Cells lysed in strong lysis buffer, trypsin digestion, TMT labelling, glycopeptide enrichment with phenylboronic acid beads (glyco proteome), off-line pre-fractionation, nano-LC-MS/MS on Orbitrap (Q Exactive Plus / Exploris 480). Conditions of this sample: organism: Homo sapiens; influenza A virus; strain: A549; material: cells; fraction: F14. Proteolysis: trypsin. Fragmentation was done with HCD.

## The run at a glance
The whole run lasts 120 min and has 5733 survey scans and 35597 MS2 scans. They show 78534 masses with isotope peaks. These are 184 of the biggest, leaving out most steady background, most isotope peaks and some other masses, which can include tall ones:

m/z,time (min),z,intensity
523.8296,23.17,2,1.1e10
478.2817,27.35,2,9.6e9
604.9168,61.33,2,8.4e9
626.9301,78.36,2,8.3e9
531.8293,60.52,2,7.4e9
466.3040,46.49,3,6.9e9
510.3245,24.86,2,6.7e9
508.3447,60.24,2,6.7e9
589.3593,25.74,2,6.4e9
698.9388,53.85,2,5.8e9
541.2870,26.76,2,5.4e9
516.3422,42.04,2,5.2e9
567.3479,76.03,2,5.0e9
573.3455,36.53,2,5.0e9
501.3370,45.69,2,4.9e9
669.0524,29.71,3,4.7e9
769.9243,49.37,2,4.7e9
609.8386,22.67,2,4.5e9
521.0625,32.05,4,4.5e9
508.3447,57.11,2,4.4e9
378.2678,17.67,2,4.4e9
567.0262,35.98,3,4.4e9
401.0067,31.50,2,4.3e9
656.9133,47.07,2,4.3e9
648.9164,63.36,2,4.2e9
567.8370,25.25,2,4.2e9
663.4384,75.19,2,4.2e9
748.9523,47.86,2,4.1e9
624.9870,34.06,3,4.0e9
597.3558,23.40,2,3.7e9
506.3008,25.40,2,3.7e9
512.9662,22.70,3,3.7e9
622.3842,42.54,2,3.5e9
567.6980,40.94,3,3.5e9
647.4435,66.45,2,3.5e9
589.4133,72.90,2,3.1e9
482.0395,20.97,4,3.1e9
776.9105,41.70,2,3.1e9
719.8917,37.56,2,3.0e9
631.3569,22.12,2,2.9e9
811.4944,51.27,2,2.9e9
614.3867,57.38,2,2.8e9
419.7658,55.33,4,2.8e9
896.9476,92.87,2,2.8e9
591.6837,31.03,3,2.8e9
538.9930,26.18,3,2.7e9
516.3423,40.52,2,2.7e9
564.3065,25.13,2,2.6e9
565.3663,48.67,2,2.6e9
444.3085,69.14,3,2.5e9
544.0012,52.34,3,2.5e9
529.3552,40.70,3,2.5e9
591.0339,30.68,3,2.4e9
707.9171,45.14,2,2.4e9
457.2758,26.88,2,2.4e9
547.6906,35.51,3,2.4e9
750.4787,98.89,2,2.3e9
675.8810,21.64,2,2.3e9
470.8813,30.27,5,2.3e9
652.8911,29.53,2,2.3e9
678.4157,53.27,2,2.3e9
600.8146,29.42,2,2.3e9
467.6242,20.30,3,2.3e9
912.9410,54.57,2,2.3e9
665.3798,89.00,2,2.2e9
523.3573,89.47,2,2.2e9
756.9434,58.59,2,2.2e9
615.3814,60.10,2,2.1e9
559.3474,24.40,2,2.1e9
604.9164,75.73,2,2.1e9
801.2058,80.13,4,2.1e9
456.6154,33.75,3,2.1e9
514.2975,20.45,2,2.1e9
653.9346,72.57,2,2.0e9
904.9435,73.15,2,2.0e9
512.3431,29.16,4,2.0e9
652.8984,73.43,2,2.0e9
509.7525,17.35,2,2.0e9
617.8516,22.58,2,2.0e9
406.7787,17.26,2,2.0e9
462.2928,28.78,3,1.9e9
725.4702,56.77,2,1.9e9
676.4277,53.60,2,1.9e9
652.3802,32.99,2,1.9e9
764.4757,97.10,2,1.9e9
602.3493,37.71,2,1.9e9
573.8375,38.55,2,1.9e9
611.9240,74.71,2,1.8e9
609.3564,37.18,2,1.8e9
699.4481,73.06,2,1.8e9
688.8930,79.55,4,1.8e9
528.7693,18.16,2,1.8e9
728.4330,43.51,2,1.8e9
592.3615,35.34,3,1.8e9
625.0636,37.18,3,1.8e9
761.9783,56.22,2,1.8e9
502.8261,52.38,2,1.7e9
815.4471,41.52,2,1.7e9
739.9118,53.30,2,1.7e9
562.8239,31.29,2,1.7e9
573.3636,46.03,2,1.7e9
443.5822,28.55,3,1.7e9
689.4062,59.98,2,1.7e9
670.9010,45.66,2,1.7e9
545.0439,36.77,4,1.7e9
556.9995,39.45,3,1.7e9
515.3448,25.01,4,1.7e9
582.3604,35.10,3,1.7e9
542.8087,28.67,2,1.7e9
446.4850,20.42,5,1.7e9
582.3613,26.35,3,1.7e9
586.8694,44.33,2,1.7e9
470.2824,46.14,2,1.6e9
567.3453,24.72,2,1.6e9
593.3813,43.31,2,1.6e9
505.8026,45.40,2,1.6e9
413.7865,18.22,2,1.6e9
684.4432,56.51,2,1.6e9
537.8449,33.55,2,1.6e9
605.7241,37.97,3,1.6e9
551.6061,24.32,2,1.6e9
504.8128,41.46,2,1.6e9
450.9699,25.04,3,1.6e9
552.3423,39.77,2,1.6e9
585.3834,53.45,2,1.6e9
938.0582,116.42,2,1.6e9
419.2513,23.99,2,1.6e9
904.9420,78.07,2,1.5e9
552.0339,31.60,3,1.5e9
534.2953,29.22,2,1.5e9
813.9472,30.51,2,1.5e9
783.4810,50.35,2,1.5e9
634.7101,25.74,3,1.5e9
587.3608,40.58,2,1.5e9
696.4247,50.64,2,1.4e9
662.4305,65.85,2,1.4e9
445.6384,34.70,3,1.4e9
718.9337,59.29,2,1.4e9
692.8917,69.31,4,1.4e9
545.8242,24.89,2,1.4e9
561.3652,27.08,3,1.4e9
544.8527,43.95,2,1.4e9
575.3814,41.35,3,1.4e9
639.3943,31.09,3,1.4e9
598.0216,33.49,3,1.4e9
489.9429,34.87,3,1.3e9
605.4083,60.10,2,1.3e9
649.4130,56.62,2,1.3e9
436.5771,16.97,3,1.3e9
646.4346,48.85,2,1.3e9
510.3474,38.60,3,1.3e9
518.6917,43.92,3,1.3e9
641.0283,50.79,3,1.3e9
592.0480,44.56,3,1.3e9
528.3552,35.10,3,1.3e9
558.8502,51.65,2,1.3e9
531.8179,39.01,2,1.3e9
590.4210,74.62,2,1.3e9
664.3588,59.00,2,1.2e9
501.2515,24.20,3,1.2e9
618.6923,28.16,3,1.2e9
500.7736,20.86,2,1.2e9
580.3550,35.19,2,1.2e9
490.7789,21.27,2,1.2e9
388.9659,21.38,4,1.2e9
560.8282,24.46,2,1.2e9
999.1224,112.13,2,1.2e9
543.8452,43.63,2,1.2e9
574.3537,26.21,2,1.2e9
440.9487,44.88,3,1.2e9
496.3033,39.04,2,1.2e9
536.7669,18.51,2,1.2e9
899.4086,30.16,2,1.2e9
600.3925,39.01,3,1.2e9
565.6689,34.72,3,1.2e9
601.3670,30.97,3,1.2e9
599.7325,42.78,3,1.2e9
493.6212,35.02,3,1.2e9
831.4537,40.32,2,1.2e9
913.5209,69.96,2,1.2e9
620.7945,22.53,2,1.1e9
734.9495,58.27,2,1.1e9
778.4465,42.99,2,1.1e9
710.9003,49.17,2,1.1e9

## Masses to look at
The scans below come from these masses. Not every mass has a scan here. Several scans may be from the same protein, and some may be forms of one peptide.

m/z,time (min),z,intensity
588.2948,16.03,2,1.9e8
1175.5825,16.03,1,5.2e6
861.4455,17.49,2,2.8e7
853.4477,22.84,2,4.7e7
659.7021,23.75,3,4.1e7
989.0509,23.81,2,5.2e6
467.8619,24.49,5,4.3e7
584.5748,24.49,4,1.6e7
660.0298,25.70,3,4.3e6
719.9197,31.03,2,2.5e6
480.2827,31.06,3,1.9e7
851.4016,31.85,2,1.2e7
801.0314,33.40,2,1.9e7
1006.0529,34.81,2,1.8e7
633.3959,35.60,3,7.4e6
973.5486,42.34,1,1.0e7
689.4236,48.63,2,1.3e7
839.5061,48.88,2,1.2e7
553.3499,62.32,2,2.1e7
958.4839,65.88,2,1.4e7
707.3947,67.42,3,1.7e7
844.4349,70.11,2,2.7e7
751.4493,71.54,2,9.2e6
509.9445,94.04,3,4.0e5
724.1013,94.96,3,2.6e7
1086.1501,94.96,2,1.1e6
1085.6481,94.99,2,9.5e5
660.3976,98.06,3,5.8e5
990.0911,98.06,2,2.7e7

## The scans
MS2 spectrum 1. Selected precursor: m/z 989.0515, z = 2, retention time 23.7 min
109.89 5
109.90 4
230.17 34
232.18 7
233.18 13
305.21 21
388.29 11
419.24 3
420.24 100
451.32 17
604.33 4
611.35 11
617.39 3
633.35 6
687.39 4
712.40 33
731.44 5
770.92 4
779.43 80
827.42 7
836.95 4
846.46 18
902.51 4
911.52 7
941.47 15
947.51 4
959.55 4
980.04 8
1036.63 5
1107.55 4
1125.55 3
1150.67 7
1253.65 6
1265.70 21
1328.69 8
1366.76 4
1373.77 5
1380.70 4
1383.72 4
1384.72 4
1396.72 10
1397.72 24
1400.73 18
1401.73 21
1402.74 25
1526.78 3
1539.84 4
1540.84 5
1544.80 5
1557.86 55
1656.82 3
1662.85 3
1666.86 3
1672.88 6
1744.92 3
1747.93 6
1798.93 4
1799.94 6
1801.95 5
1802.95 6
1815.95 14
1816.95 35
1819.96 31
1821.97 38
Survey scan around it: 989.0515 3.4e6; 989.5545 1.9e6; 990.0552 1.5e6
Assignments:
* 451.32 = y1 +K[TMTpro]
* 611.35 = y2 +C[Carbamidomethyl]
* 712.40 = y3 +T
* 827.42 = y4 +D
* 941.47 = y5 +N
* 1373.77 = y6 +K[TMTpro]
* 687.39 = y6 2+
* 1557.86 = y8 +PS
* 779.43 = y8 2+
* 420.24 = b1 +[TMTpro]-D
* 604.33 = b3 +PS
* 1036.63 = b4 +K[TMTpro]
* 1150.67 = b5 +N
* 1265.70 = b6 +D
* 633.35 = b6 2+
* 1526.78 = b8 +TC[Carbamidomethyl]
* 1539.84 = y8-H2O
* 1540.84 = y8-NH3
* 770.92 = y8-NH3 2+
* 980.04 = prec-H2O 2+
* 617.39 = internal PSK[TMTpro]
* 731.44 = internal PSK[TMTpro]N
* 846.46 = internal PSK[TMTpro]ND
* 947.51 = internal PSK[TMTpro]NDT
* 305.21 = cleaved tag
Rank 1: [TMTpro]-DPSK[TMTpro]NDTC[Carbamidomethyl]K[TMTpro]
ID confidence: confident, 99%
Other contenders: none in contention

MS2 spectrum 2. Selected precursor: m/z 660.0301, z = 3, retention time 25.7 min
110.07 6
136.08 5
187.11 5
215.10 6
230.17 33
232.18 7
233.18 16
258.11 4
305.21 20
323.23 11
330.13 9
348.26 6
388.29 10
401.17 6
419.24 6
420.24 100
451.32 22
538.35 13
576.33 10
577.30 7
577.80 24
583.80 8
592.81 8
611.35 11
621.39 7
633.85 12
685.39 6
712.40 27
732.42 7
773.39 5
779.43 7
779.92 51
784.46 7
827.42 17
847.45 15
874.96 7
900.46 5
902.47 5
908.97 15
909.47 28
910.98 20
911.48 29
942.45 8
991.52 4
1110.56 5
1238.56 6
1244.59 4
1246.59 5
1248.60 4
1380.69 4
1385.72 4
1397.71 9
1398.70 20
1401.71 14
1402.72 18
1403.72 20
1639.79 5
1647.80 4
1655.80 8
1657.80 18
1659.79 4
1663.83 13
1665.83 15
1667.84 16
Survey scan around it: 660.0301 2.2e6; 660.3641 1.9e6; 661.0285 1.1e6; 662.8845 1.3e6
Relative to scan 1, this peptide measures about 0.98 Da heavier. Recurring here: scan 1's b1, y1, y2, y3 and y4. Moved by the same mass, divided by the ion's charge: scan 1's b6 2+ to 633.85, y5 to 942.45, y8 2+ to 779.92.
Assignments:
* 451.32 = y1 +K[TMTpro]
* 611.35 = y2 +C[Carbamidomethyl]
* 712.40 = y3 +T
* 827.42 = y4 +D
* 942.45 = y5 +N[Deamidated]
* 779.92 = y8 2+ +PSK[TMTpro]
* 420.24 = b1 +[TMTpro]-D
* 576.33 = b5 2+
* 633.85 = b6 2+ +D
* 732.42 = internal PSK[TMTpro]N[Deamidated]
* 847.45 = internal PSK[TMTpro]N[Deamidated]D
* 305.21 = cleaved tag
Rank 1: [TMTpro]-DPSK[TMTpro]N[Deamidated]DTC[Carbamidomethyl]K[TMTpro]
ID confidence: confident, 99%
Other contenders: none in contention

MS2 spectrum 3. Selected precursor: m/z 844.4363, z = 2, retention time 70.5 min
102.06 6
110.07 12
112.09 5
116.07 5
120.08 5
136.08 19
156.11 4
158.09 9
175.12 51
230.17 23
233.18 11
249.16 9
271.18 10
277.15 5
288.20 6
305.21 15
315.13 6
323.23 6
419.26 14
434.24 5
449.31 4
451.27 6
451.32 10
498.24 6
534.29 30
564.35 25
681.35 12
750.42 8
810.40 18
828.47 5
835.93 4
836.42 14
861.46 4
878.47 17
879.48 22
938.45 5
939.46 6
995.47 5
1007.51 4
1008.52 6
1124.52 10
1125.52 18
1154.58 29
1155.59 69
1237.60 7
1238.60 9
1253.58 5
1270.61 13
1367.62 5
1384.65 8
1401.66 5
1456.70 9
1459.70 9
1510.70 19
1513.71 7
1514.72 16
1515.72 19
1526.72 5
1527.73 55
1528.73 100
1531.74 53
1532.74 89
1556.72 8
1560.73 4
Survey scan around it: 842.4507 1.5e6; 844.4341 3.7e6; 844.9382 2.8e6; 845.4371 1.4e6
Assignments:
* 175.12 = y1 +R
* 288.20 = y2 +L
* 451.27 = y3 +Y
* 564.35 = y4 +L
* 750.42 = y6 +GE
* 878.47 = y7 +Q
* 1007.51 = y8 +E
* 1154.58 = y9 +F
* 419.26 = b1 +[TMTpro]-N
* 534.29 = b2 +D
* 681.35 = b3 +F
* 810.40 = b4 +E
* 938.45 = b5 +Q
* 995.47 = b6 +G
* 1124.52 = b7 +E
* 1237.60 = b8 +L
* 158.09 = y1-NH3
* 271.18 = y2-NH3
* 434.24 = y3-NH3
* 861.46 = y7-NH3
* 835.93 = prec-NH3 2+
* 315.13 = internal EQG
* 102.06 = immonium E
* 112.09 = immonium R-NH3
* 120.08 = immonium F
* 136.08 = immonium Y
* 305.21 = cleaved tag
* 939.46 = b5 M+1
* 1238.60 = b8 M+1
Rank 1: [TMTpro]-NDFEQGELYLR
ID confidence: confident, 99%
Other contenders: none in contention

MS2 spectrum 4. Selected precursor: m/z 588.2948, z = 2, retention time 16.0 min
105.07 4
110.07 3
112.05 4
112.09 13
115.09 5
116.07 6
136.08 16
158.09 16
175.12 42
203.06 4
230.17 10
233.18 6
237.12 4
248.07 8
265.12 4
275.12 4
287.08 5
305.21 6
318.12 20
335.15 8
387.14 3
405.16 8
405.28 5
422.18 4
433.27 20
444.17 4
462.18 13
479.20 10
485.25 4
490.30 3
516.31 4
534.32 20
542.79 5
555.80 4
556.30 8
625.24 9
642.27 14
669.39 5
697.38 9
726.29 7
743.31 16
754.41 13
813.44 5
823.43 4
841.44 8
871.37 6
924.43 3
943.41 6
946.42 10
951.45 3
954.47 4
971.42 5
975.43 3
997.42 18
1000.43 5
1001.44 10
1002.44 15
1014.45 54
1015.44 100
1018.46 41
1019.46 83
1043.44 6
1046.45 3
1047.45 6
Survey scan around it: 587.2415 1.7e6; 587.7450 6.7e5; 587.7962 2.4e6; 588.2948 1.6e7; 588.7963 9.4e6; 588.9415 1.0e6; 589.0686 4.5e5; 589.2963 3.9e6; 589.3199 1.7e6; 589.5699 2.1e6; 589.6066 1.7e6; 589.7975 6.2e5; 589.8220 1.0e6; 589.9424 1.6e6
Assignments:
* 175.12 = y1 +R
* 335.15 = y2 +C[Carbamidomethyl]
* 422.18 = y3 +S
* 479.20 = y4 +G
* 642.27 = y5 +Y
* 743.31 = y6 +T
* 433.27 = b1 +[TMTpro]-Q
* 534.32 = b2 +T
* 697.38 = b3 +Y
* 754.41 = b4 +G
* 841.44 = b5 +S
* 158.09 = y1-NH3
* 318.12 = y2-NH3
* 405.16 = y3-NH3
* 462.18 = y4-NH3
* 625.24 = y5-NH3
* 726.29 = y6-NH3
* 516.31 = b2-H2O
* 823.43 = b5-H2O
* 405.28 = a1
* 669.39 = a3
* 813.44 = a5
* 112.09 = immonium R-NH3
* 136.08 = immonium Y
* 305.21 = cleaved tag
Rank 1: [TMTpro]-QTYGSC[Carbamidomethyl]R
ID confidence: confident, 99%
Other contenders: none in contention

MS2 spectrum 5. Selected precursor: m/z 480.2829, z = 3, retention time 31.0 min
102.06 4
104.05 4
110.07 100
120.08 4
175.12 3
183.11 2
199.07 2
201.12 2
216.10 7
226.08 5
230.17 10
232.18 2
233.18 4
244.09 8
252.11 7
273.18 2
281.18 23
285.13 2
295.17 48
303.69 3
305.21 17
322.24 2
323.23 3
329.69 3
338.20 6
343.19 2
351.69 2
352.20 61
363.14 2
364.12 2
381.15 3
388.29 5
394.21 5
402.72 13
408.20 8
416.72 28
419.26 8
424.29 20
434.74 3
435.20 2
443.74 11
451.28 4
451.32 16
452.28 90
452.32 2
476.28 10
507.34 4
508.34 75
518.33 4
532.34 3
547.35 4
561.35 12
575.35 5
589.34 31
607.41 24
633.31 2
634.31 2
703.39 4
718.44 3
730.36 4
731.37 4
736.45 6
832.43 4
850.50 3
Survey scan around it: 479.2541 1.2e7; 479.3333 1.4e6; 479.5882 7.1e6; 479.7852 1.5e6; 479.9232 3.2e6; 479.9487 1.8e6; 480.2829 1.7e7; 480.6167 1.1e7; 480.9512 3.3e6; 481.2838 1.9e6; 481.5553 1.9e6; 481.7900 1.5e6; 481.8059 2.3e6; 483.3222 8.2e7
Assignments:
* 451.32 = y1 +K[TMTpro]
* 508.34 = y2 +G
* 607.41 = y3 +V
* 736.45 = y4 +E
* 850.50 = y5 +N
* 452.28 = b1 +[TMTpro]-F
* 589.34 = b2 +H
* 295.17 = b2 2+
* 703.39 = b3 +N
* 352.20 = b3 2+
* 832.43 = b4 +E
* 416.72 = b4 2+
* 718.44 = y4-H2O
* 343.19 = b3-H2O 2+
* 408.20 = b4-NH3 2+
* 424.29 = a1
* 561.35 = a2
* 216.10 = internal NE-CO
* 226.08 = internal NE-H2O
* 244.09 = internal NE
* 252.11 = internal HN
* 363.14 = internal HNE-H2O
* 381.15 = internal HNE
* 102.06 = immonium E
* 110.07 = immonium H
* 120.08 = immonium F
* 305.21 = cleaved tag
Rank 1: [TMTpro]-FHNEVGK[TMTpro]
ID confidence: confident, 99%
Other contenders: none in contention

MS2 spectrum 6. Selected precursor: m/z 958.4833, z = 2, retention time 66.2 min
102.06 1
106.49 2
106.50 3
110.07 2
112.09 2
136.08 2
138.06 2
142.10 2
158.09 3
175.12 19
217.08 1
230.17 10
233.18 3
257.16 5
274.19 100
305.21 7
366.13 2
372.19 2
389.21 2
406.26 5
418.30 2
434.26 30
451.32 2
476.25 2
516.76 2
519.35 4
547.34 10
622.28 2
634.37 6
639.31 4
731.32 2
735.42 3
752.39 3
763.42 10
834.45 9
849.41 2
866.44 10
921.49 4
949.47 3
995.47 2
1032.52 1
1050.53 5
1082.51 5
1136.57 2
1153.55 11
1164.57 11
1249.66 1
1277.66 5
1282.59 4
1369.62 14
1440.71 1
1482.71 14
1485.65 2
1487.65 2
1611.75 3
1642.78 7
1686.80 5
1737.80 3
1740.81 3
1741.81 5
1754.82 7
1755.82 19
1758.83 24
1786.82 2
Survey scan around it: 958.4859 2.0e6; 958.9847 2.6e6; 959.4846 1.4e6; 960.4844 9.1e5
Assignments:
* 175.12 = y1 +R
* 274.19 = y2 +V
* 389.21 = y3 +D
* 476.25 = y4 +S
* 639.31 = y5 +Y
* 752.39 = y6 +I
* 866.44 = y7 +N
* 995.47 = y8 +E
* 1082.51 = y9 +S
* 1153.55 = y10 +A
* 1282.59 = y11 +E
* 1369.62 = y12 +S
* 1482.71 = y13 +I
* 434.26 = b1 +[TMTpro]-E
* 547.34 = b2 +I
* 634.37 = b3 +S
* 763.42 = b4 +E
* 834.45 = b5 +A
* 921.49 = b6 +S
* 1050.53 = b7 +E
* 1164.57 = b8 +N
* 1277.66 = b9 +I
* 1440.71 = b10 +Y
* 1642.78 = b12 +SD
* 158.09 = y1-NH3
* 257.16 = y2-NH3
* 372.19 = y3-NH3
* 622.28 = y5-NH3
* 849.41 = y7-NH3
* 1032.52 = b7-H2O
* 406.26 = a1
* 519.35 = a2
* 735.42 = a4
* 1249.66 = a9
* 949.47 = prec-H2O 2+
* 217.08 = internal SE
* 366.13 = internal YSD
* 102.06 = immonium E
* 112.09 = immonium R-NH3
* 136.08 = immonium Y
* 305.21 = cleaved tag
Rank 1: [TMTpro]-EISEASENIYSDVR
ID confidence: confident, 99%
Other contenders: none in contention

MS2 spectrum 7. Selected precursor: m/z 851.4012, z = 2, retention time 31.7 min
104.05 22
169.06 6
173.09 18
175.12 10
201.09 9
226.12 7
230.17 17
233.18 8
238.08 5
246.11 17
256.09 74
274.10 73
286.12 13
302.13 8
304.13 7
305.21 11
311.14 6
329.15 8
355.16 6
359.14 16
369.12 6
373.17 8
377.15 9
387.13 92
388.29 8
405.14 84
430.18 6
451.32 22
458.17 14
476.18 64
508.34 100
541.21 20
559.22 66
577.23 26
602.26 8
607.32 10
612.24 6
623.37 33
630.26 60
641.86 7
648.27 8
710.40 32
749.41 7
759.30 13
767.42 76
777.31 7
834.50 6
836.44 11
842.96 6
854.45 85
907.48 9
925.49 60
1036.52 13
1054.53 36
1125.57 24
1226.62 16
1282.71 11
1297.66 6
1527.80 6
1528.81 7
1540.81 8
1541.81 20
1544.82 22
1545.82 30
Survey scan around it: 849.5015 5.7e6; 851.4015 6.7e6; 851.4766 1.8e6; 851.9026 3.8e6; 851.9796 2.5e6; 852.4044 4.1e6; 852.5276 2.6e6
Assignments:
* 451.32 = y1 +K[TMTpro]
* 508.34 = y2 +G
* 623.37 = y3 +D
* 710.40 = y4 +S
* 767.42 = y5 +G
* 854.45 = y6 +S
* 925.49 = y7 +A
* 1054.53 = y8 +E
* 1125.57 = y9 +A
* 1226.62 = y10 +T
* 1297.66 = y11 +A
* 274.10 = b3 +[Acetyl]-SGS
* 405.14 = b4 +M
* 476.18 = b5 +A
* 577.23 = b6 +T
* 648.27 = b7 +A
* 777.31 = b8 +E
* 749.41 = y5-H2O
* 836.44 = y6-H2O
* 907.48 = y7-H2O
* 1036.52 = y8-H2O
* 169.06 = b2-H2O
* 256.09 = b3-H2O
* 387.13 = b4-H2O
* 458.17 = b5-H2O
* 559.22 = b6-H2O
* 630.26 = b7-H2O
* 759.30 = b8-H2O
* 246.11 = a3
* 377.15 = a4
* 173.09 = internal AT
* 201.09 = internal AE
* 286.12 = internal MAT-H2O
* 302.13 = internal TAE
* 304.13 = internal MAT
* 373.17 = internal ATAE
* 104.05 = immonium M
* 305.21 = cleaved tag
Rank 1: [Acetyl]-SGSMATAEASGSDGK[TMTpro]
ID confidence: confident, 99%
Other contenders: none in contention

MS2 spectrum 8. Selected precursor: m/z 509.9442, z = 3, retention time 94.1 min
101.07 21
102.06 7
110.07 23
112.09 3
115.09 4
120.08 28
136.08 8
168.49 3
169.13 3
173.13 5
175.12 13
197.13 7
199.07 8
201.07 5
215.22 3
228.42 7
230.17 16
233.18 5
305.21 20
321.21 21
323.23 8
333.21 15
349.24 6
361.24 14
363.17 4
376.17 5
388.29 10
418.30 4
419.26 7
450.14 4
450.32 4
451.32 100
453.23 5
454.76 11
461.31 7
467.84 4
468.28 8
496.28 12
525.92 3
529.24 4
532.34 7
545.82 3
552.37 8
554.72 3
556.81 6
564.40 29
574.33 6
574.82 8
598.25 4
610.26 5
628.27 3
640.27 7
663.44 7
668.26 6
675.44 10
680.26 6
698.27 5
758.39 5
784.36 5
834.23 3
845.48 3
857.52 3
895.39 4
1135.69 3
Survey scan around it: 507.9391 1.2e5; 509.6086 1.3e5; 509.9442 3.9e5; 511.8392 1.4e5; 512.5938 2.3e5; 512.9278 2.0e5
Assignments: none
Rank 1: no confident match

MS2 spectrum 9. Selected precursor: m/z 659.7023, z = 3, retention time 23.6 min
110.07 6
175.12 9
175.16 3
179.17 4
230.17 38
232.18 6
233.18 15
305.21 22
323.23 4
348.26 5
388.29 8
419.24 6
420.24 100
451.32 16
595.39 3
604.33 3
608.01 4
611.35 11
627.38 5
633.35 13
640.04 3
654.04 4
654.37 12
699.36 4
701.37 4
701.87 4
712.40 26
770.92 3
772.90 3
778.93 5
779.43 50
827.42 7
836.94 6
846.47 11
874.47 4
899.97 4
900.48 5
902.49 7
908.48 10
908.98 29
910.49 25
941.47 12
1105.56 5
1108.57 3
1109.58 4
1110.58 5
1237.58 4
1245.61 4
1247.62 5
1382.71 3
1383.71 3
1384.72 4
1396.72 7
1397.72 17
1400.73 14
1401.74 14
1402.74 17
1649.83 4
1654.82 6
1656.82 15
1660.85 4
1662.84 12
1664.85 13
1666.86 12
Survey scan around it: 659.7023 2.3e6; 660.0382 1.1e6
Same neutral mass as scan 1, at another charge and at about the same time. Shared peaks include scan 1's b3, b6 2+, y1, y2, y3, y4, y5 and y8 2+.
Assignments:
* 451.32 = y1 +K[TMTpro]
* 611.35 = y2 +C[Carbamidomethyl]
* 712.40 = y3 +T
* 827.42 = y4 +D
* 941.47 = y5 +N
* 779.43 = y8 2+ +PSK[TMTpro]
* 420.24 = b1 +[TMTpro]-D
* 604.33 = b3 +PS
* 633.35 = b6 2+ +K[TMTpro]ND
* 770.92 = y8-NH3 2+
* 846.47 = internal PSK[TMTpro]ND
* 305.21 = cleaved tag
Rank 1: [TMTpro]-DPSK[TMTpro]NDTC[Carbamidomethyl]K[TMTpro]
ID confidence: confident, 99%
Other contenders: none in contention

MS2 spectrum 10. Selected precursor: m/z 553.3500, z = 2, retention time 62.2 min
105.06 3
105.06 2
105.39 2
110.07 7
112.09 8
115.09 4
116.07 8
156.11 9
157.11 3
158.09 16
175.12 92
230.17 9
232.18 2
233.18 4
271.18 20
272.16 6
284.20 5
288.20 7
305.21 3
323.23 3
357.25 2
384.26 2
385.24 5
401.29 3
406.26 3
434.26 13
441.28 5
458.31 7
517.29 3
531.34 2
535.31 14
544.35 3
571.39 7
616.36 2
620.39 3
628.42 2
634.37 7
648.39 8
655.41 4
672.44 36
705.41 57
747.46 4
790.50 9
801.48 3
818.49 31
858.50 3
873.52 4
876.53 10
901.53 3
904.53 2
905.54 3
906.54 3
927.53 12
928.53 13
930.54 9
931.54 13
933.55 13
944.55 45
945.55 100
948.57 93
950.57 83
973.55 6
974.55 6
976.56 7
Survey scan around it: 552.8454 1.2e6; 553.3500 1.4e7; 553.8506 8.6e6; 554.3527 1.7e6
Assignments:
* 175.12 = y1 +R
* 288.20 = y2 +L
* 401.29 = y3 +L
* 458.31 = y4 +G
* 571.39 = y5 +L
* 672.44 = y6 +T
* 434.26 = b1 +[TMTpro]-E
* 535.31 = b2 +T
* 648.39 = b3 +L
* 705.41 = b4 +G
* 818.49 = b5 +L
* 157.11 = y1-H2O
* 158.09 = y1-NH3
* 271.18 = y2-NH3
* 384.26 = y3-NH3
* 441.28 = y4-NH3
* 655.41 = y6-NH3
* 517.29 = b2-H2O
* 406.26 = a1
* 620.39 = a3
* 790.50 = a5
* 544.35 = prec-H2O 2+
* 272.16 = internal TLG
* 284.20 = internal LGL
* 385.24 = internal TLGL
* 112.09 = immonium R-NH3
* 305.21 = cleaved tag
Rank 1: [TMTpro]-ETLGLLR
ID confidence: confident, 99%
Other contenders: none in contention

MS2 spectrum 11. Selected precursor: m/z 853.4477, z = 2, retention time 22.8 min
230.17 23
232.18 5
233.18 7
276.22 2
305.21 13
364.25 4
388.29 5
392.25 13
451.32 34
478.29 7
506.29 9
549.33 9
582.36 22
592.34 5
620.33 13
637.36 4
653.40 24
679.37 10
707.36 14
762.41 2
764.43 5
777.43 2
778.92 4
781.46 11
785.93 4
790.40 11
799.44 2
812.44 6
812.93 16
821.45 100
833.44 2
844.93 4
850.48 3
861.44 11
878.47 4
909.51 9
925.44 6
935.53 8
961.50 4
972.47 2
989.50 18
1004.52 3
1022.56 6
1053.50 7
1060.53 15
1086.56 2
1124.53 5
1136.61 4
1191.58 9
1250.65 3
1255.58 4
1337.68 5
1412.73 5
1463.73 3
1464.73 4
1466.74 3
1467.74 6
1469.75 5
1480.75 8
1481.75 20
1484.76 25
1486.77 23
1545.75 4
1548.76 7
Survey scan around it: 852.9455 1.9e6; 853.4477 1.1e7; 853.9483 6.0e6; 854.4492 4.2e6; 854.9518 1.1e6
Assignments:
* 451.32 = y1 +K[TMTpro]
* 582.36 = y2 +M
* 653.40 = y3 +A
* 781.46 = y4 +Q
* 1086.56 = y7 +SM[Oxidation]A
* 392.25 = b1 +[TMTpro]-S
* 506.29 = b2 +N
* 620.33 = b3 +N
* 707.36 = b4 +S
* 925.44 = b6 +M[Oxidation]A
* 1053.50 = b7 +Q
* 1124.53 = b8 +A
* 1255.58 = b9 +M
* 764.43 = y4-NH3
* 935.53 = y6-CH4SO
* 1022.56 = y7-CH4SO
* 1136.61 = y8-CH4SO
* 1250.65 = y9-CH4SO
* 790.40 = b5-CH4SO
* 861.44 = b6-CH4SO
* 989.50 = b7-CH4SO
* 1060.53 = b8-CH4SO
* 1191.58 = b9-CH4SO
* 364.25 = a1
* 478.29 = a2
* 592.34 = a3
* 679.37 = a4
* 821.45 = prec-CH4SO 2+
* 844.93 = prec-NH3 2+
* 305.21 = cleaved tag
Rank 1: [TMTpro]-SNNSM[Oxidation]AQAMK[TMTpro]
ID confidence: confident, 99%
Other contenders: none in contention

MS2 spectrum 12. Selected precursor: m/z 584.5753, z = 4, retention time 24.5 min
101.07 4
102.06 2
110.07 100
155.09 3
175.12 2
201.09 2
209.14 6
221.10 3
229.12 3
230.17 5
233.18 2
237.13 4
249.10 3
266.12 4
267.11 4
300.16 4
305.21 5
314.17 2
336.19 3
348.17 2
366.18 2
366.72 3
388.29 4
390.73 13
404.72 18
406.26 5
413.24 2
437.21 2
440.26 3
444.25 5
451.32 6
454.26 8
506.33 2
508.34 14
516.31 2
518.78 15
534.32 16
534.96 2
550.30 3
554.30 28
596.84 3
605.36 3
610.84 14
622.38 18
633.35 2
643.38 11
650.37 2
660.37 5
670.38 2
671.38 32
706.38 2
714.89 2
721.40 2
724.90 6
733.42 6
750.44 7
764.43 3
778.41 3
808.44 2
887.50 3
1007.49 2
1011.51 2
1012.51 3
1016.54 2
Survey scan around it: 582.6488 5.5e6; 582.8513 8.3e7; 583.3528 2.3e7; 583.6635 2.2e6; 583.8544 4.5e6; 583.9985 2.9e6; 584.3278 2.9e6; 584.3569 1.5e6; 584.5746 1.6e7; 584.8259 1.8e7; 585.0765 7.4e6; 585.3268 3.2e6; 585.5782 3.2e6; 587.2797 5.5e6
Assignments:
* 451.32 = y1 +K[TMTpro]
* 508.34 = y2 +G
* 622.38 = y3 +N
* 750.44 = y4 +Q
* 887.50 = y5 +H
* 444.25 = y5 2+
* 1016.54 = y6 +E
* 650.37 = y9 2+ +ALV
* 714.89 = y10 2+ +E
* 764.43 = y11 2+ +V
* 406.26 = b1 +[TMTpro]-T
* 534.32 = b2 +Q
* 671.38 = b3 +H
* 336.19 = b3 2+
* 808.44 = b4 +H
* 404.72 = b4 2+
* 454.26 = b5 2+ +V
* 518.78 = b6 2+ +E
* 554.30 = b7 2+ +A
* 610.84 = b8 2+ +L
* 660.37 = b9 2+ +V
* 724.90 = b10 2+ +E
* 605.36 = y3-NH3
* 733.42 = y4-NH3
* 706.38 = y10-NH3 2+
* 516.31 = b2-H2O
* 506.33 = a2
* 643.38 = a3
* 201.09 = internal EA
* 209.14 = internal HV-CO
* 229.12 = internal VE
* 237.13 = internal HV
* 249.10 = internal EH-H2O
* 266.12 = internal QH
* 267.11 = internal EH
* 300.16 = internal VEA
* 314.17 = internal EAL
* 348.17 = internal HVE-H2O
* 366.18 = internal HVE
* 413.24 = internal VEAL
* 437.21 = internal HVEA
* 101.07 = immonium Q
* 102.06 = immonium E
* 110.07 = immonium H
* 305.21 = cleaved tag
Rank 1: [TMTpro]-TQHHVEALVEHQNGK[TMTpro]
ID confidence: confident, 99%
Other contenders: none in contention

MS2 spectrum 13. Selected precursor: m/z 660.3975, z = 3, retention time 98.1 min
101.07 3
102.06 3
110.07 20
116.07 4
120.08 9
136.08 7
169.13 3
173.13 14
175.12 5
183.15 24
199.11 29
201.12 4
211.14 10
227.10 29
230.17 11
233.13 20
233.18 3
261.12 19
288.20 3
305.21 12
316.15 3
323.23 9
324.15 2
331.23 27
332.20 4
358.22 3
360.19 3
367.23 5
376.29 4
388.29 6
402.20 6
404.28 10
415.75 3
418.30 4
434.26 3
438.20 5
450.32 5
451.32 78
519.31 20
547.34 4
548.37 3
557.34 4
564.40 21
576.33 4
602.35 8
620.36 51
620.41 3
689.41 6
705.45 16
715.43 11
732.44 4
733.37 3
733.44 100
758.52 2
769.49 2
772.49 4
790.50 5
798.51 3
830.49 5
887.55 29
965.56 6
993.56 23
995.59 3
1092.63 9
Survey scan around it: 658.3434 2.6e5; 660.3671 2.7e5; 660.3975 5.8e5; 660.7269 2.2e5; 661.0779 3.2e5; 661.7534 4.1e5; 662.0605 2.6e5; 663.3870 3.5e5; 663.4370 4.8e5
Assignments:
* 451.32 = y1 +K[TMTpro]
* 564.40 = y2 +I
* 331.23 = y3 2+ +P
* 790.50 = y4 +E
* 887.55 = y5 +P
* 404.28 = b1 +[TMTpro]-V
* 519.31 = b2 +D
* 620.36 = b3 +T
* 733.44 = b4 +L
* 830.49 = b5 +P
* 993.56 = b6 +Y
* 1092.63 = b7 +V
* 772.49 = y4-H2O
* 602.35 = b3-H2O
* 715.43 = b4-H2O
* 376.29 = a1
* 705.45 = a4
* 965.56 = a6
* 183.15 = internal LP-CO
* 199.11 = internal PE-CO
* 211.14 = internal LP
* 227.10 = internal PE
* 233.13 = internal PY-CO
* 261.12 = internal PY
* 324.15 = internal PEP
* 360.19 = internal PYV
* 102.06 = immonium E
* 136.08 = immonium Y
* 305.21 = cleaved tag
Rank 1: [TMTpro]-VDTLPYVPEPIK[TMTpro]
ID confidence: confident, 99%
Other contenders: none in contention

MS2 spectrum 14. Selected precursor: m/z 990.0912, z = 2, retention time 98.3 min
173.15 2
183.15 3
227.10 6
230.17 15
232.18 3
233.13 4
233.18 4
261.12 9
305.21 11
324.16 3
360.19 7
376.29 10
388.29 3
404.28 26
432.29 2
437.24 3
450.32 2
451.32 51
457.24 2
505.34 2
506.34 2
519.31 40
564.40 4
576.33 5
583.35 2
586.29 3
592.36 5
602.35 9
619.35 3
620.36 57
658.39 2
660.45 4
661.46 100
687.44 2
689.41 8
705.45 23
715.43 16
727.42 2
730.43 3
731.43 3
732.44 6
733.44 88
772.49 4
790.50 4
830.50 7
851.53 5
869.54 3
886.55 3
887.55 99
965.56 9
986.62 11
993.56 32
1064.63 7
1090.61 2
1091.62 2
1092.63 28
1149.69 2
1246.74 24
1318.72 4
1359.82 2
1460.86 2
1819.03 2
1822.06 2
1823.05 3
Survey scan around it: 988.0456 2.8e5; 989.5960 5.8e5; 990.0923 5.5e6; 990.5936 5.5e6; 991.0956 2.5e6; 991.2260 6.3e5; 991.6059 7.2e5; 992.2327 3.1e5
Same neutral mass as scan 13, at another charge and at about the same time. Recurring here: scan 13's b4, b5, b6, b7, y1, y2, y4 and y5.
Assignments:
* 451.32 = y1 +K[TMTpro]
* 564.40 = y2 +I
* 661.46 = y3 +P
* 790.50 = y4 +E
* 887.55 = y5 +P
* 986.62 = y6 +V
* 1149.69 = y7 +Y
* 1246.74 = y8 +P
* 1359.82 = y9 +L
* 1460.86 = y10 +T
* 404.28 = b1 +[TMTpro]-V
* 519.31 = b2 +D
* 620.36 = b3 +T
* 733.44 = b4 +L
* 830.50 = b5 +P
* 993.56 = b6 +Y
* 1092.63 = b7 +V
* 1318.72 = b9 +PE
* 772.49 = y4-H2O
* 869.54 = y5-H2O
* 602.35 = b3-H2O
* 715.43 = b4-H2O
* 376.29 = a1
* 592.36 = a3
* 705.45 = a4
* 965.56 = a6
* 1064.63 = a7
* 227.10 = internal PE
* 233.13 = internal PY-CO
* 261.12 = internal PY
* 324.16 = internal PEP
* 360.19 = internal PYV
* 437.24 = internal PEPI
* 457.24 = internal PYVP
* 586.29 = internal PYVPE
* 305.21 = cleaved tag
Rank 1: [TMTpro]-VDTLPYVPEPIK[TMTpro]
ID confidence: confident, 99%
Other contenders: none in contention

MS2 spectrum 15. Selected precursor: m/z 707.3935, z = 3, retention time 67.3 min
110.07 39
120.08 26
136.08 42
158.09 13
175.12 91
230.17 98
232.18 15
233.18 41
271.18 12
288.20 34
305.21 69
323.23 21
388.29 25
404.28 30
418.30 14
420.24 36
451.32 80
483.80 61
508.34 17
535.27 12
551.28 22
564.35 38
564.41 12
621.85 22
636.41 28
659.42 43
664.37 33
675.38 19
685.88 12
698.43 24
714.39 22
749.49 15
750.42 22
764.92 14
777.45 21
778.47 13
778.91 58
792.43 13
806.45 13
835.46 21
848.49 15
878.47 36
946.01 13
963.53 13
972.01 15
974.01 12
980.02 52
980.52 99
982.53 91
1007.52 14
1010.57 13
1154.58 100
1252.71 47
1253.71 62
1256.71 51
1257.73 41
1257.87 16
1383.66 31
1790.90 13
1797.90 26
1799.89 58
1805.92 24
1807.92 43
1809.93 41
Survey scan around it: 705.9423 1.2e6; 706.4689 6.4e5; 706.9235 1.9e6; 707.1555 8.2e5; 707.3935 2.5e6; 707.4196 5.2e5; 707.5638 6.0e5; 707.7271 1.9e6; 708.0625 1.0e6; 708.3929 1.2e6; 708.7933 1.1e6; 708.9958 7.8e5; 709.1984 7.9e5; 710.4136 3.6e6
Compared with scan 3, the neutral mass is about 432.30 Da heavier. Shared peaks include scan 3's y1, y2, y4, y6, y7, y8 and y9.
Assignments:
* 175.12 = y1 +R
* 288.20 = y2 +L
* 564.35 = y4 +LY
* 750.42 = y6 +GE
* 878.47 = y7 +Q
* 1007.52 = y8 +E
* 1154.58 = y9 +F
* 1383.66 = y11 +ND
* 483.80 = b3 2+ +[TMTpro]-K[TMTpro]ND
* 621.85 = b5 2+ +FE
* 685.88 = b6 2+ +Q
* 714.39 = b7 2+ +G
* 778.91 = b8 2+ +E
* 835.46 = b9 2+ +L
* 158.09 = y1-NH3
* 271.18 = y2-NH3
* 675.38 = y5-H2O
* 120.08 = immonium F
* 136.08 = immonium Y
* 305.21 = cleaved tag
Rank 1: [TMTpro]-K[TMTpro]NDFEQGELYLR
ID confidence: confident, 99%
Other contenders: none in contention
Another precursor seems to contribute: [TMTpro]-DMLLANK[TMTpro]/2 at m/z 706.93, with y1 451.32, b2 551.28, b3 664.37, y4 749.49, b4 777.45, b5 848.49

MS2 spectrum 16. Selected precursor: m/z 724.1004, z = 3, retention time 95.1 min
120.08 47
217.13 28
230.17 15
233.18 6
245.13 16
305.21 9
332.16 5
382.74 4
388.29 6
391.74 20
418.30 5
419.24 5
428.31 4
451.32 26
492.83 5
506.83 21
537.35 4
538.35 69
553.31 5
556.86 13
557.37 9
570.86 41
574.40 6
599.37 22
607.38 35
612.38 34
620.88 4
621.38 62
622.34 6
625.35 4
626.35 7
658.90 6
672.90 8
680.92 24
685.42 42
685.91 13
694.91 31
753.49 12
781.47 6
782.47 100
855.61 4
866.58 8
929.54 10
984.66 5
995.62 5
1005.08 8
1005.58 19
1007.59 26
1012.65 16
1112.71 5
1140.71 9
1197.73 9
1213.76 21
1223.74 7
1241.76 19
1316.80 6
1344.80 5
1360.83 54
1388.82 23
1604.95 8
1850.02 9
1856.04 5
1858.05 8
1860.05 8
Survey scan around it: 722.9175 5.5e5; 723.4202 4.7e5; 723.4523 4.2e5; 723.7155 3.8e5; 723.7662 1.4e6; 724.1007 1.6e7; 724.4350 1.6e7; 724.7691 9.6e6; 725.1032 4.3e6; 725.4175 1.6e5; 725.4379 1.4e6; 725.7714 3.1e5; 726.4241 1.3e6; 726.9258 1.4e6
Assignments:
* 451.32 = y1 +K[TMTpro]
* 538.35 = y2 +S
* 685.42 = y3 +F
* 782.47 = y4 +P
* 391.74 = y4 2+
* 929.54 = y5 +F
* 418.30 = b1 +[TMTpro]-I
* 574.40 = b2 +R
* 1012.65 = b6
* 506.83 = b6 2+
* 1140.71 = b7 +Q
* 570.86 = b7 2+
* 1241.76 = b8 +T
* 621.38 = b8 2+
* 1388.82 = b9 +F
* 694.91 = b9 2+
* 382.74 = y4-H2O 2+
* 557.37 = b2-NH3
* 753.49 = b4-NH3
* 866.58 = b5-NH3
* 995.62 = b6-NH3
* 1223.74 = b8-H2O
* 612.38 = b8-H2O 2+
* 685.91 = b9-H2O 2+
* 984.66 = a6
* 1112.71 = a7
* 1213.76 = a8
* 1360.83 = a9
* 217.13 = internal FP-CO
* 245.13 = internal FP
* 332.16 = internal PFS
* 120.08 = immonium F
* 305.21 = cleaved tag
Rank 1: [TMTpro]-IRPVIEQTFPFSK[TMTpro]
ID confidence: confident, 99%
Other contenders: none in contention

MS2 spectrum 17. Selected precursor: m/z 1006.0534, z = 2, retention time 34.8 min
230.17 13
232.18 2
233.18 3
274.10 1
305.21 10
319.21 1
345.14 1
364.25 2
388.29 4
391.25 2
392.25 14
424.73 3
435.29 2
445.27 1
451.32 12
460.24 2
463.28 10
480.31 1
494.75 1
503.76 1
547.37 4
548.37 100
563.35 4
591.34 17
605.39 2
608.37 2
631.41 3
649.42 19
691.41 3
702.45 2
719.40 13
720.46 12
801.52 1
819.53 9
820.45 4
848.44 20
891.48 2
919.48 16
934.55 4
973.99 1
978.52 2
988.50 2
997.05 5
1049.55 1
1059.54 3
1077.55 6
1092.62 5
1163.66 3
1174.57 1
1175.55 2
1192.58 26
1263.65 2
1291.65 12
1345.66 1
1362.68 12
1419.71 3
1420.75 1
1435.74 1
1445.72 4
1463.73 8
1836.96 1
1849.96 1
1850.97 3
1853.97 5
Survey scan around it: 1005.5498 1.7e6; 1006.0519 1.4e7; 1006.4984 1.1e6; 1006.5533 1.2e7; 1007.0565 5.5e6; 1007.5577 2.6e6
Assignments:
* 451.32 = y1 +K[TMTpro]
* 548.37 = y2 +P
* 649.42 = y3 +T
* 720.46 = y4 +A
* 819.53 = y5 +V
* 934.55 = y6 +D
* 1092.62 = y8 +SA
* 1163.66 = y9 +A
* 392.25 = b1 +[TMTpro]-S
* 463.28 = b2 +A
* 591.34 = b3 +Q
* 719.40 = b4 +Q
* 848.44 = b5 +E
* 919.48 = b6 +A
* 1077.55 = b8 +SA
* 1192.58 = b9 +D
* 1291.65 = b10 +V
* 1362.68 = b11 +A
* 1463.73 = b12 +T
* 631.41 = y3-H2O
* 702.45 = y4-H2O
* 801.52 = y5-H2O
* 445.27 = b2-H2O
* 988.50 = b7-H2O
* 1059.54 = b8-H2O
* 1174.57 = b9-H2O
* 1175.55 = b9-NH3
* 1345.66 = b11-NH3
* 1445.72 = b12-H2O
* 364.25 = a1
* 435.29 = a2
* 563.35 = a3
* 691.41 = a4
* 820.45 = a5
* 891.48 = a6
* 1049.55 = a8
* 1263.65 = a10
* 1435.74 = a12
* 997.05 = prec-H2O 2+
* 274.10 = internal SAD
* 345.14 = internal ASAD
* 305.21 = cleaved tag
Rank 1: [TMTpro]-SAQQEASADVATPK[TMTpro]
ID confidence: confident, 99%
Other contenders: none in contention

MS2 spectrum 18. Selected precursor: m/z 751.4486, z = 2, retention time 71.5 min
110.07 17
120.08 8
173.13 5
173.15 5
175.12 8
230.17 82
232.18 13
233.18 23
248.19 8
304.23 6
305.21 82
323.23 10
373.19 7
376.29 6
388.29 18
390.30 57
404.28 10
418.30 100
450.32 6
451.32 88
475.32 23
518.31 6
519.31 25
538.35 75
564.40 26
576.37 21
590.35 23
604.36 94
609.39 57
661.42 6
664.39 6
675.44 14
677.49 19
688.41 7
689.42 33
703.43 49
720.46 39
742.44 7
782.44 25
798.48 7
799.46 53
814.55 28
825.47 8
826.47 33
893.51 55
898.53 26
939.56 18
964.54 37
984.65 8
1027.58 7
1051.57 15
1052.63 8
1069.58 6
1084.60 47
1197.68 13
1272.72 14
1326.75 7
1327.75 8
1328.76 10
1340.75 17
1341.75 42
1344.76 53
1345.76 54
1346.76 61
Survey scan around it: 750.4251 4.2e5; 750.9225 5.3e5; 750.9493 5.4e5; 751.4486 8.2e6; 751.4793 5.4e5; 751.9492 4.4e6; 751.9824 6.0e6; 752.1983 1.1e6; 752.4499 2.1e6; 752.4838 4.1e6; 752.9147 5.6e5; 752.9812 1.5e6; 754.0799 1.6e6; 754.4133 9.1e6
Assignments:
* 451.32 = y1 +K[TMTpro]
* 538.35 = y2 +S
* 609.39 = y3 +A
* 799.46 = y4 +W[Trp->Kynurenin]
* 898.53 = y5 +V
* 1027.58 = y6 +E
* 1084.60 = y7 +G
* 418.30 = b1 +[TMTpro]-I
* 475.32 = b2 +G
* 604.36 = b3 +E
* 703.43 = b4 +V
* 893.51 = b5 +W[Trp->Kynurenin]
* 964.54 = b6 +A
* 1051.57 = b7 +S
* 782.44 = y4-NH3
* 390.30 = a1
* 576.37 = a3
* 675.44 = a4
* 742.44 = prec-H2O 2+
* 305.21 = cleaved tag
Rank 1: [TMTpro]-IGEVW[Trp->Kynurenin]ASK[TMTpro]
ID confidence: fairly confident, 90%
Other contenders: none in contention

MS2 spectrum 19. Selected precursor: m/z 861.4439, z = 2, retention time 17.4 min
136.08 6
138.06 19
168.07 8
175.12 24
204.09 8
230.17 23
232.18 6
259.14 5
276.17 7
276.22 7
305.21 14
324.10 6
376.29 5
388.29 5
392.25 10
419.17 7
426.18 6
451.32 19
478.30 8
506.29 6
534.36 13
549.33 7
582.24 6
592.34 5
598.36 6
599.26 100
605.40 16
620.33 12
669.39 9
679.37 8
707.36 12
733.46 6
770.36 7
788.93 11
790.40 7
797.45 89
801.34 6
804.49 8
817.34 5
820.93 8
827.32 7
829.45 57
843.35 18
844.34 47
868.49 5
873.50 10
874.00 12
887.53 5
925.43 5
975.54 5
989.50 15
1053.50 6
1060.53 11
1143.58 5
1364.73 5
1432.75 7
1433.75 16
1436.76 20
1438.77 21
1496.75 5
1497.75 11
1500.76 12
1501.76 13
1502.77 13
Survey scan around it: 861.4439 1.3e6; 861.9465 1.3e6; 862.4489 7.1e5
Compared with scan 11, this peptide measures about 15.99 Da heavier. Shared peaks include scan 11's b1, b2, b3, b4, b6, b7 and y1. Shifted by that mass: that scan's y2 to 598.36, y3 to 669.39, y4 to 797.45.
Assignments:
* 451.32 = y1 +K[TMTpro]
* 598.36 = y2 +M[Oxidation]
* 669.39 = y3 +A
* 797.45 = y4 +Q
* 868.49 = y5 +A
* 392.25 = b1 +[TMTpro]-S
* 506.29 = b2 +N
* 620.33 = b3 +N
* 707.36 = b4 +S
* 925.43 = b6 +M[Oxidation]A
* 1053.50 = b7 +Q
* 534.36 = y2-CH4SO
* 605.40 = y3-CH4SO
* 733.46 = y4-CH4SO
* 804.49 = y5-CH4SO
* 790.40 = b5-CH4SO
* 989.50 = b7-CH4SO
* 1060.53 = b8-CH4SO
* 478.30 = a2
* 592.34 = a3
* 679.37 = a4
* 829.45 = prec-CH4SO 2+
* 305.21 = cleaved tag
Rank 1: [TMTpro]-SNNSM[Oxidation]AQAM[Oxidation]K[TMTpro]
ID confidence: confident, 99%
Other contenders: none in contention

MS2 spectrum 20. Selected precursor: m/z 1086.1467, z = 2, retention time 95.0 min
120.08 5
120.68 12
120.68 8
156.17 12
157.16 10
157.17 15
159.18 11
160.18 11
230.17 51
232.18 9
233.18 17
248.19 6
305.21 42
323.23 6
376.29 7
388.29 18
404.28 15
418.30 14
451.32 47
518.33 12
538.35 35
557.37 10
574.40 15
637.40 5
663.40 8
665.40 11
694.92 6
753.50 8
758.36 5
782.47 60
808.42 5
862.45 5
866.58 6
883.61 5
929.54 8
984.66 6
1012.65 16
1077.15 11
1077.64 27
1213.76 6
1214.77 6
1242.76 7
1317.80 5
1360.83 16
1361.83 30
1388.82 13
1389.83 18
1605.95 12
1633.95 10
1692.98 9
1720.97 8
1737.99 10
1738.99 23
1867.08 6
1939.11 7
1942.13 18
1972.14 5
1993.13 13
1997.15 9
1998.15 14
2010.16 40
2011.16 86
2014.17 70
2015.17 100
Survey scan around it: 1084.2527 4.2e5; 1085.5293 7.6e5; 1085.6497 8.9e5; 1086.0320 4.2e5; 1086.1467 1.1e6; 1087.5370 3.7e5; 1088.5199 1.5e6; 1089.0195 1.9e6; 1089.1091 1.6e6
Assignments:
* 451.32 = y1 +K[TMTpro]
* 538.35 = y2 +S
* 782.47 = y4 +PF
* 929.54 = y5 +F
* 418.30 = b1 +[TMTpro]-I
* 574.40 = b2 +R
* 883.61 = b5 +PVI
* 1012.65 = b6 +E
* 1388.82 = b9 +QTF
* 694.92 = b9 2+
* 557.37 = b2-NH3
* 753.50 = b4-NH3
* 866.58 = b5-NH3
* 984.66 = a6
* 1360.83 = a9
* 1077.15 = prec-NH3 2+
* 120.08 = immonium F
* 305.21 = cleaved tag
* 1077.64 = prec-NH3 2+ M+1
* 1361.83 = a9 M+1
* 1389.83 = b9 M+1
Rank 1: [TMTpro]-IRPVIEQTFPFSK[TMTpro] via the M+1 peak
ID confidence: leaning, 75%
Other contenders: [TMTpro]-IRPVIEQ[Deamidated]TFPFSK[TMTpro], doubtful, 15%

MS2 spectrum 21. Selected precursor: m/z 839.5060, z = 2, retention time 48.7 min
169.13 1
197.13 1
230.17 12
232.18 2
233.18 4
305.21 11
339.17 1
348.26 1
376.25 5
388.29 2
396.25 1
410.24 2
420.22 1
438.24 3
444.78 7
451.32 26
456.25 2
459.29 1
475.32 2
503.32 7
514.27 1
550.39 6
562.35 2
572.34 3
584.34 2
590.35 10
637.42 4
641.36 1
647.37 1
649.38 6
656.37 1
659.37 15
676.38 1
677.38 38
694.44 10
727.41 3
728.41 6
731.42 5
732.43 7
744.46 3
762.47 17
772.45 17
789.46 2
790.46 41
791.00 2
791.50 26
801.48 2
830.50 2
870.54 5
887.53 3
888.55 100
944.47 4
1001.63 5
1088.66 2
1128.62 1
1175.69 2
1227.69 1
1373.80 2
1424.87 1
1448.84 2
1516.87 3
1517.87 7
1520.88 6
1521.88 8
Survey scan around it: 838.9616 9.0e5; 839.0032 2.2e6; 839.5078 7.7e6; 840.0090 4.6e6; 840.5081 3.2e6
Assignments:
* 451.32 = y1 +K[TMTpro]
* 550.39 = y2 +V
* 637.42 = y3 +S
* 694.44 = y4 +G
* 791.50 = y5 +P
* 396.25 = y5 2+
* 888.55 = y6 +P
* 444.78 = y6 2+
* 1001.63 = y7 +L
* 1088.66 = y8 +S
* 1175.69 = y9 +S
* 503.32 = b2 +[TMTpro]-PT
* 590.35 = b3 +S
* 677.38 = b4 +S
* 790.46 = b5 +L
* 1128.62 = b9
* 1227.69 = b10 +V
* 870.54 = y6-H2O
* 572.34 = b3-H2O
* 659.37 = b4-H2O
* 772.45 = b5-H2O
* 475.32 = a2
* 562.35 = a3
* 649.38 = a4
* 762.47 = a5
* 830.50 = prec-H2O 2+
* 339.17 = internal PPGS
* 438.24 = internal PPGSV
* 305.21 = cleaved tag
Rank 1: [TMTpro]-PTSSLPPGSVK[TMTpro]
ID confidence: confident, 99%
Other contenders: none in contention

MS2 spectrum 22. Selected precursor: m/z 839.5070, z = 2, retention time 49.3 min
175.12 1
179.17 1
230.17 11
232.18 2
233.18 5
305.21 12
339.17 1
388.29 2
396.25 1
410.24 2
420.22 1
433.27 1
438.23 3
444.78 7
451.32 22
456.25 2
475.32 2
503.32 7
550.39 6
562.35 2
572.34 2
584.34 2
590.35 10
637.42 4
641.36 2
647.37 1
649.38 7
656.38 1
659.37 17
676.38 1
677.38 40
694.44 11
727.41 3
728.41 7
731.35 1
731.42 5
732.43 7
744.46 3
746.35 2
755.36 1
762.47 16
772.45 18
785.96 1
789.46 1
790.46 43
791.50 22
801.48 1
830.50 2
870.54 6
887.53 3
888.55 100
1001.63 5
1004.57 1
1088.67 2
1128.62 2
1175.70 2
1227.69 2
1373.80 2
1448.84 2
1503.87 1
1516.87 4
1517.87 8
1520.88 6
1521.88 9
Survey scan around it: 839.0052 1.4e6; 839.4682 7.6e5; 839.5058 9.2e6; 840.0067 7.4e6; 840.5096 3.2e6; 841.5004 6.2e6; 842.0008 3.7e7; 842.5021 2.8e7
Same precursor as scan 21. The peaks in common include scan 21's y4, y5, y5 2+, y6, y6 2+, y7, y8 and y9.
Assignments:
* 451.32 = y1 +K[TMTpro]
* 550.39 = y2 +V
* 637.42 = y3 +S
* 694.44 = y4 +G
* 791.50 = y5 +P
* 396.25 = y5 2+
* 888.55 = y6 +P
* 444.78 = y6 2+
* 1001.63 = y7 +L
* 1088.67 = y8 +S
* 1175.70 = y9 +S
* 503.32 = b2 +[TMTpro]-PT
* 590.35 = b3 +S
* 677.38 = b4 +S
* 790.46 = b5 +L
* 1128.62 = b9
* 1227.69 = b10 +V
* 870.54 = y6-H2O
* 572.34 = b3-H2O
* 659.37 = b4-H2O
* 772.45 = b5-H2O
* 475.32 = a2
* 562.35 = a3
* 649.38 = a4
* 762.47 = a5
* 830.50 = prec-H2O 2+
* 339.17 = internal PPGS
* 438.23 = internal PPGSV
* 305.21 = cleaved tag
Rank 1: [TMTpro]-PTSSLPPGSVK[TMTpro]
ID confidence: confident, 99%
Other contenders: none in contention

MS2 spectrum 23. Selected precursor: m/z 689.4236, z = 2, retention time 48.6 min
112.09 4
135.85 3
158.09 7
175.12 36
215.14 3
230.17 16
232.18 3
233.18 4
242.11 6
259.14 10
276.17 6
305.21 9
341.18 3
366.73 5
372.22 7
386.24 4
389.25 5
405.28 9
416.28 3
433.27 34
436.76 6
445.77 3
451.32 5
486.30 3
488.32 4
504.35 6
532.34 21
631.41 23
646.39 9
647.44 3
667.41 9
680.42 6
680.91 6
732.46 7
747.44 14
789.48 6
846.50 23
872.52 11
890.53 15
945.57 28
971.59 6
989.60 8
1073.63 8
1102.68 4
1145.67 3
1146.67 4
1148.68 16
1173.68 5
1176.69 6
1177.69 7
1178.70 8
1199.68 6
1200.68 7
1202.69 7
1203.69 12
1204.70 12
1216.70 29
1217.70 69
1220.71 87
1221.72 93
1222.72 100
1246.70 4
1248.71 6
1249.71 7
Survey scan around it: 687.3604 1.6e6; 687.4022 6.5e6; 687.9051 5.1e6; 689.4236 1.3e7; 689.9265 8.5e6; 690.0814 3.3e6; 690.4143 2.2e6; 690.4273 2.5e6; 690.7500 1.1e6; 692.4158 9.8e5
Assignments:
* 175.12 = y1 +R
* 276.17 = y2 +T
* 389.25 = y3 +L
* 488.32 = y4 +V
* 646.39 = y6 +GT
* 747.44 = y7 +T
* 846.50 = y8 +V
* 945.57 = y9 +V
* 433.27 = b1 +[TMTpro]-Q
* 532.34 = b2 +V
* 631.41 = b3 +V
* 732.46 = b4 +T
* 789.48 = b5 +G
* 890.53 = b6 +T
* 989.60 = b7 +V
* 1102.68 = b8 +L
* 158.09 = y1-NH3
* 259.14 = y2-NH3
* 372.22 = y3-NH3
* 872.52 = b6-H2O
* 971.59 = b7-H2O
* 405.28 = a1
* 504.35 = a2
* 680.42 = prec-H2O 2+
* 680.91 = prec-NH3 2+
* 112.09 = immonium R-NH3
* 305.21 = cleaved tag
Rank 1: [TMTpro]-QVVTGTVLTR
ID confidence: confident, 99%
Other contenders: none in contention

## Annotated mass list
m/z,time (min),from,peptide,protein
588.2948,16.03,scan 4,[TMTpro]-QTYGSC[Carbamidomethyl]R,LACTB
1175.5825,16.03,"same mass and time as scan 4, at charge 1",[TMTpro]-QTYGSC[Carbamidomethyl]R,LACTB
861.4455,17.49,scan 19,[TMTpro]-SNNSM[Oxidation]AQAM[Oxidation]K[TMTpro],CHMP2A
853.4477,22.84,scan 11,[TMTpro]-SNNSM[Oxidation]AQAMK[TMTpro],CHMP2A
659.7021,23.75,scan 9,[TMTpro]-DPSK[TMTpro]NDTC[Carbamidomethyl]K[TMTpro],CYB5B
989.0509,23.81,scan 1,[TMTpro]-DPSK[TMTpro]NDTC[Carbamidomethyl]K[TMTpro],CYB5B
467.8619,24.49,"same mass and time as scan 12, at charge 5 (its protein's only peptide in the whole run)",[TMTpro]-TQHHVEALVEHQNGK[TMTpro],MRPL18 (rests on one peptide)
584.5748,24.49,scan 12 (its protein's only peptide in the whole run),[TMTpro]-TQHHVEALVEHQNGK[TMTpro],MRPL18 (rests on one peptide)
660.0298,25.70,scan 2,[TMTpro]-DPSK[TMTpro]N[Deamidated]DTC[Carbamidomethyl]K[TMTpro],CYB5B
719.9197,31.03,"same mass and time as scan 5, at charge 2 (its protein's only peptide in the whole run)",[TMTpro]-FHNEVGK[TMTpro],GGA3 (rests on one peptide)
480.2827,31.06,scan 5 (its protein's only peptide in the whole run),[TMTpro]-FHNEVGK[TMTpro],GGA3 (rests on one peptide)
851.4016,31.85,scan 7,[Acetyl]-SGSMATAEASGSDGK[TMTpro],CYB5B
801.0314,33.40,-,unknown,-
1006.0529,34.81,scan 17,[TMTpro]-SAQQEASADVATPK[TMTpro],AHCTF1
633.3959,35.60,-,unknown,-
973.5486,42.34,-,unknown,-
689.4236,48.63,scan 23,[TMTpro]-QVVTGTVLTR,AHCTF1
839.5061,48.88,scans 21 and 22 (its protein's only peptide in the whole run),[TMTpro]-PTSSLPPGSVK[TMTpro],MAP7 (rests on one peptide)
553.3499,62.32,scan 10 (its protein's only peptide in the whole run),[TMTpro]-ETLGLLR,EIF2B2 (rests on one peptide)
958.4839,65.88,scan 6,[TMTpro]-EISEASENIYSDVR,AHCTF1
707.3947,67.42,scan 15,[TMTpro]-K[TMTpro]NDFEQGELYLR,LACTB
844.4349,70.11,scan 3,[TMTpro]-NDFEQGELYLR,LACTB
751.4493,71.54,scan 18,[TMTpro]-IGEVW[Trp->Kynurenin]ASK[TMTpro],AHCTF1
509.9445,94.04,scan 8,unknown,-
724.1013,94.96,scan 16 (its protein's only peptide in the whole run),[TMTpro]-IRPVIEQTFPFSK[TMTpro],RTN4IP1 (rests on one peptide)
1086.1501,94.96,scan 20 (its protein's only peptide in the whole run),[TMTpro]-IRPVIEQTFPFSK[TMTpro] via the M+1 peak (uncertain),RTN4IP1 (rests on one peptide)
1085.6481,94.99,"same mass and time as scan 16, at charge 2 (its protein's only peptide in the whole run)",[TMTpro]-IRPVIEQTFPFSK[TMTpro],RTN4IP1 (rests on one peptide)
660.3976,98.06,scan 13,[TMTpro]-VDTLPYVPEPIK[TMTpro],AHCTF1
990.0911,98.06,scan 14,[TMTpro]-VDTLPYVPEPIK[TMTpro],AHCTF1

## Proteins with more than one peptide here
- Scans 1, 2, 7 and 9: 2 peptides of Cytochrome b5 type B (CYB5B, O43169). These scans cover residues 2-16 and 112-120 of its 150 residues.
- Scans 3, 4 and 15: 3 peptides of Serine beta-lactamase-like protein LACTB, mitochondrial (LACTB, P83111). These scans cover residues 284-295 and 471-477 of its 547 residues.
- Scans 6, 13, 14, 17, 18 and 23: 5 peptides of Protein ELYS (AHCTF1, Q8WYP5). These scans cover residues 1042-1051, 1062-1069, 1654-1665, 1753-1766 and 1781-1794 of its 2266 residues.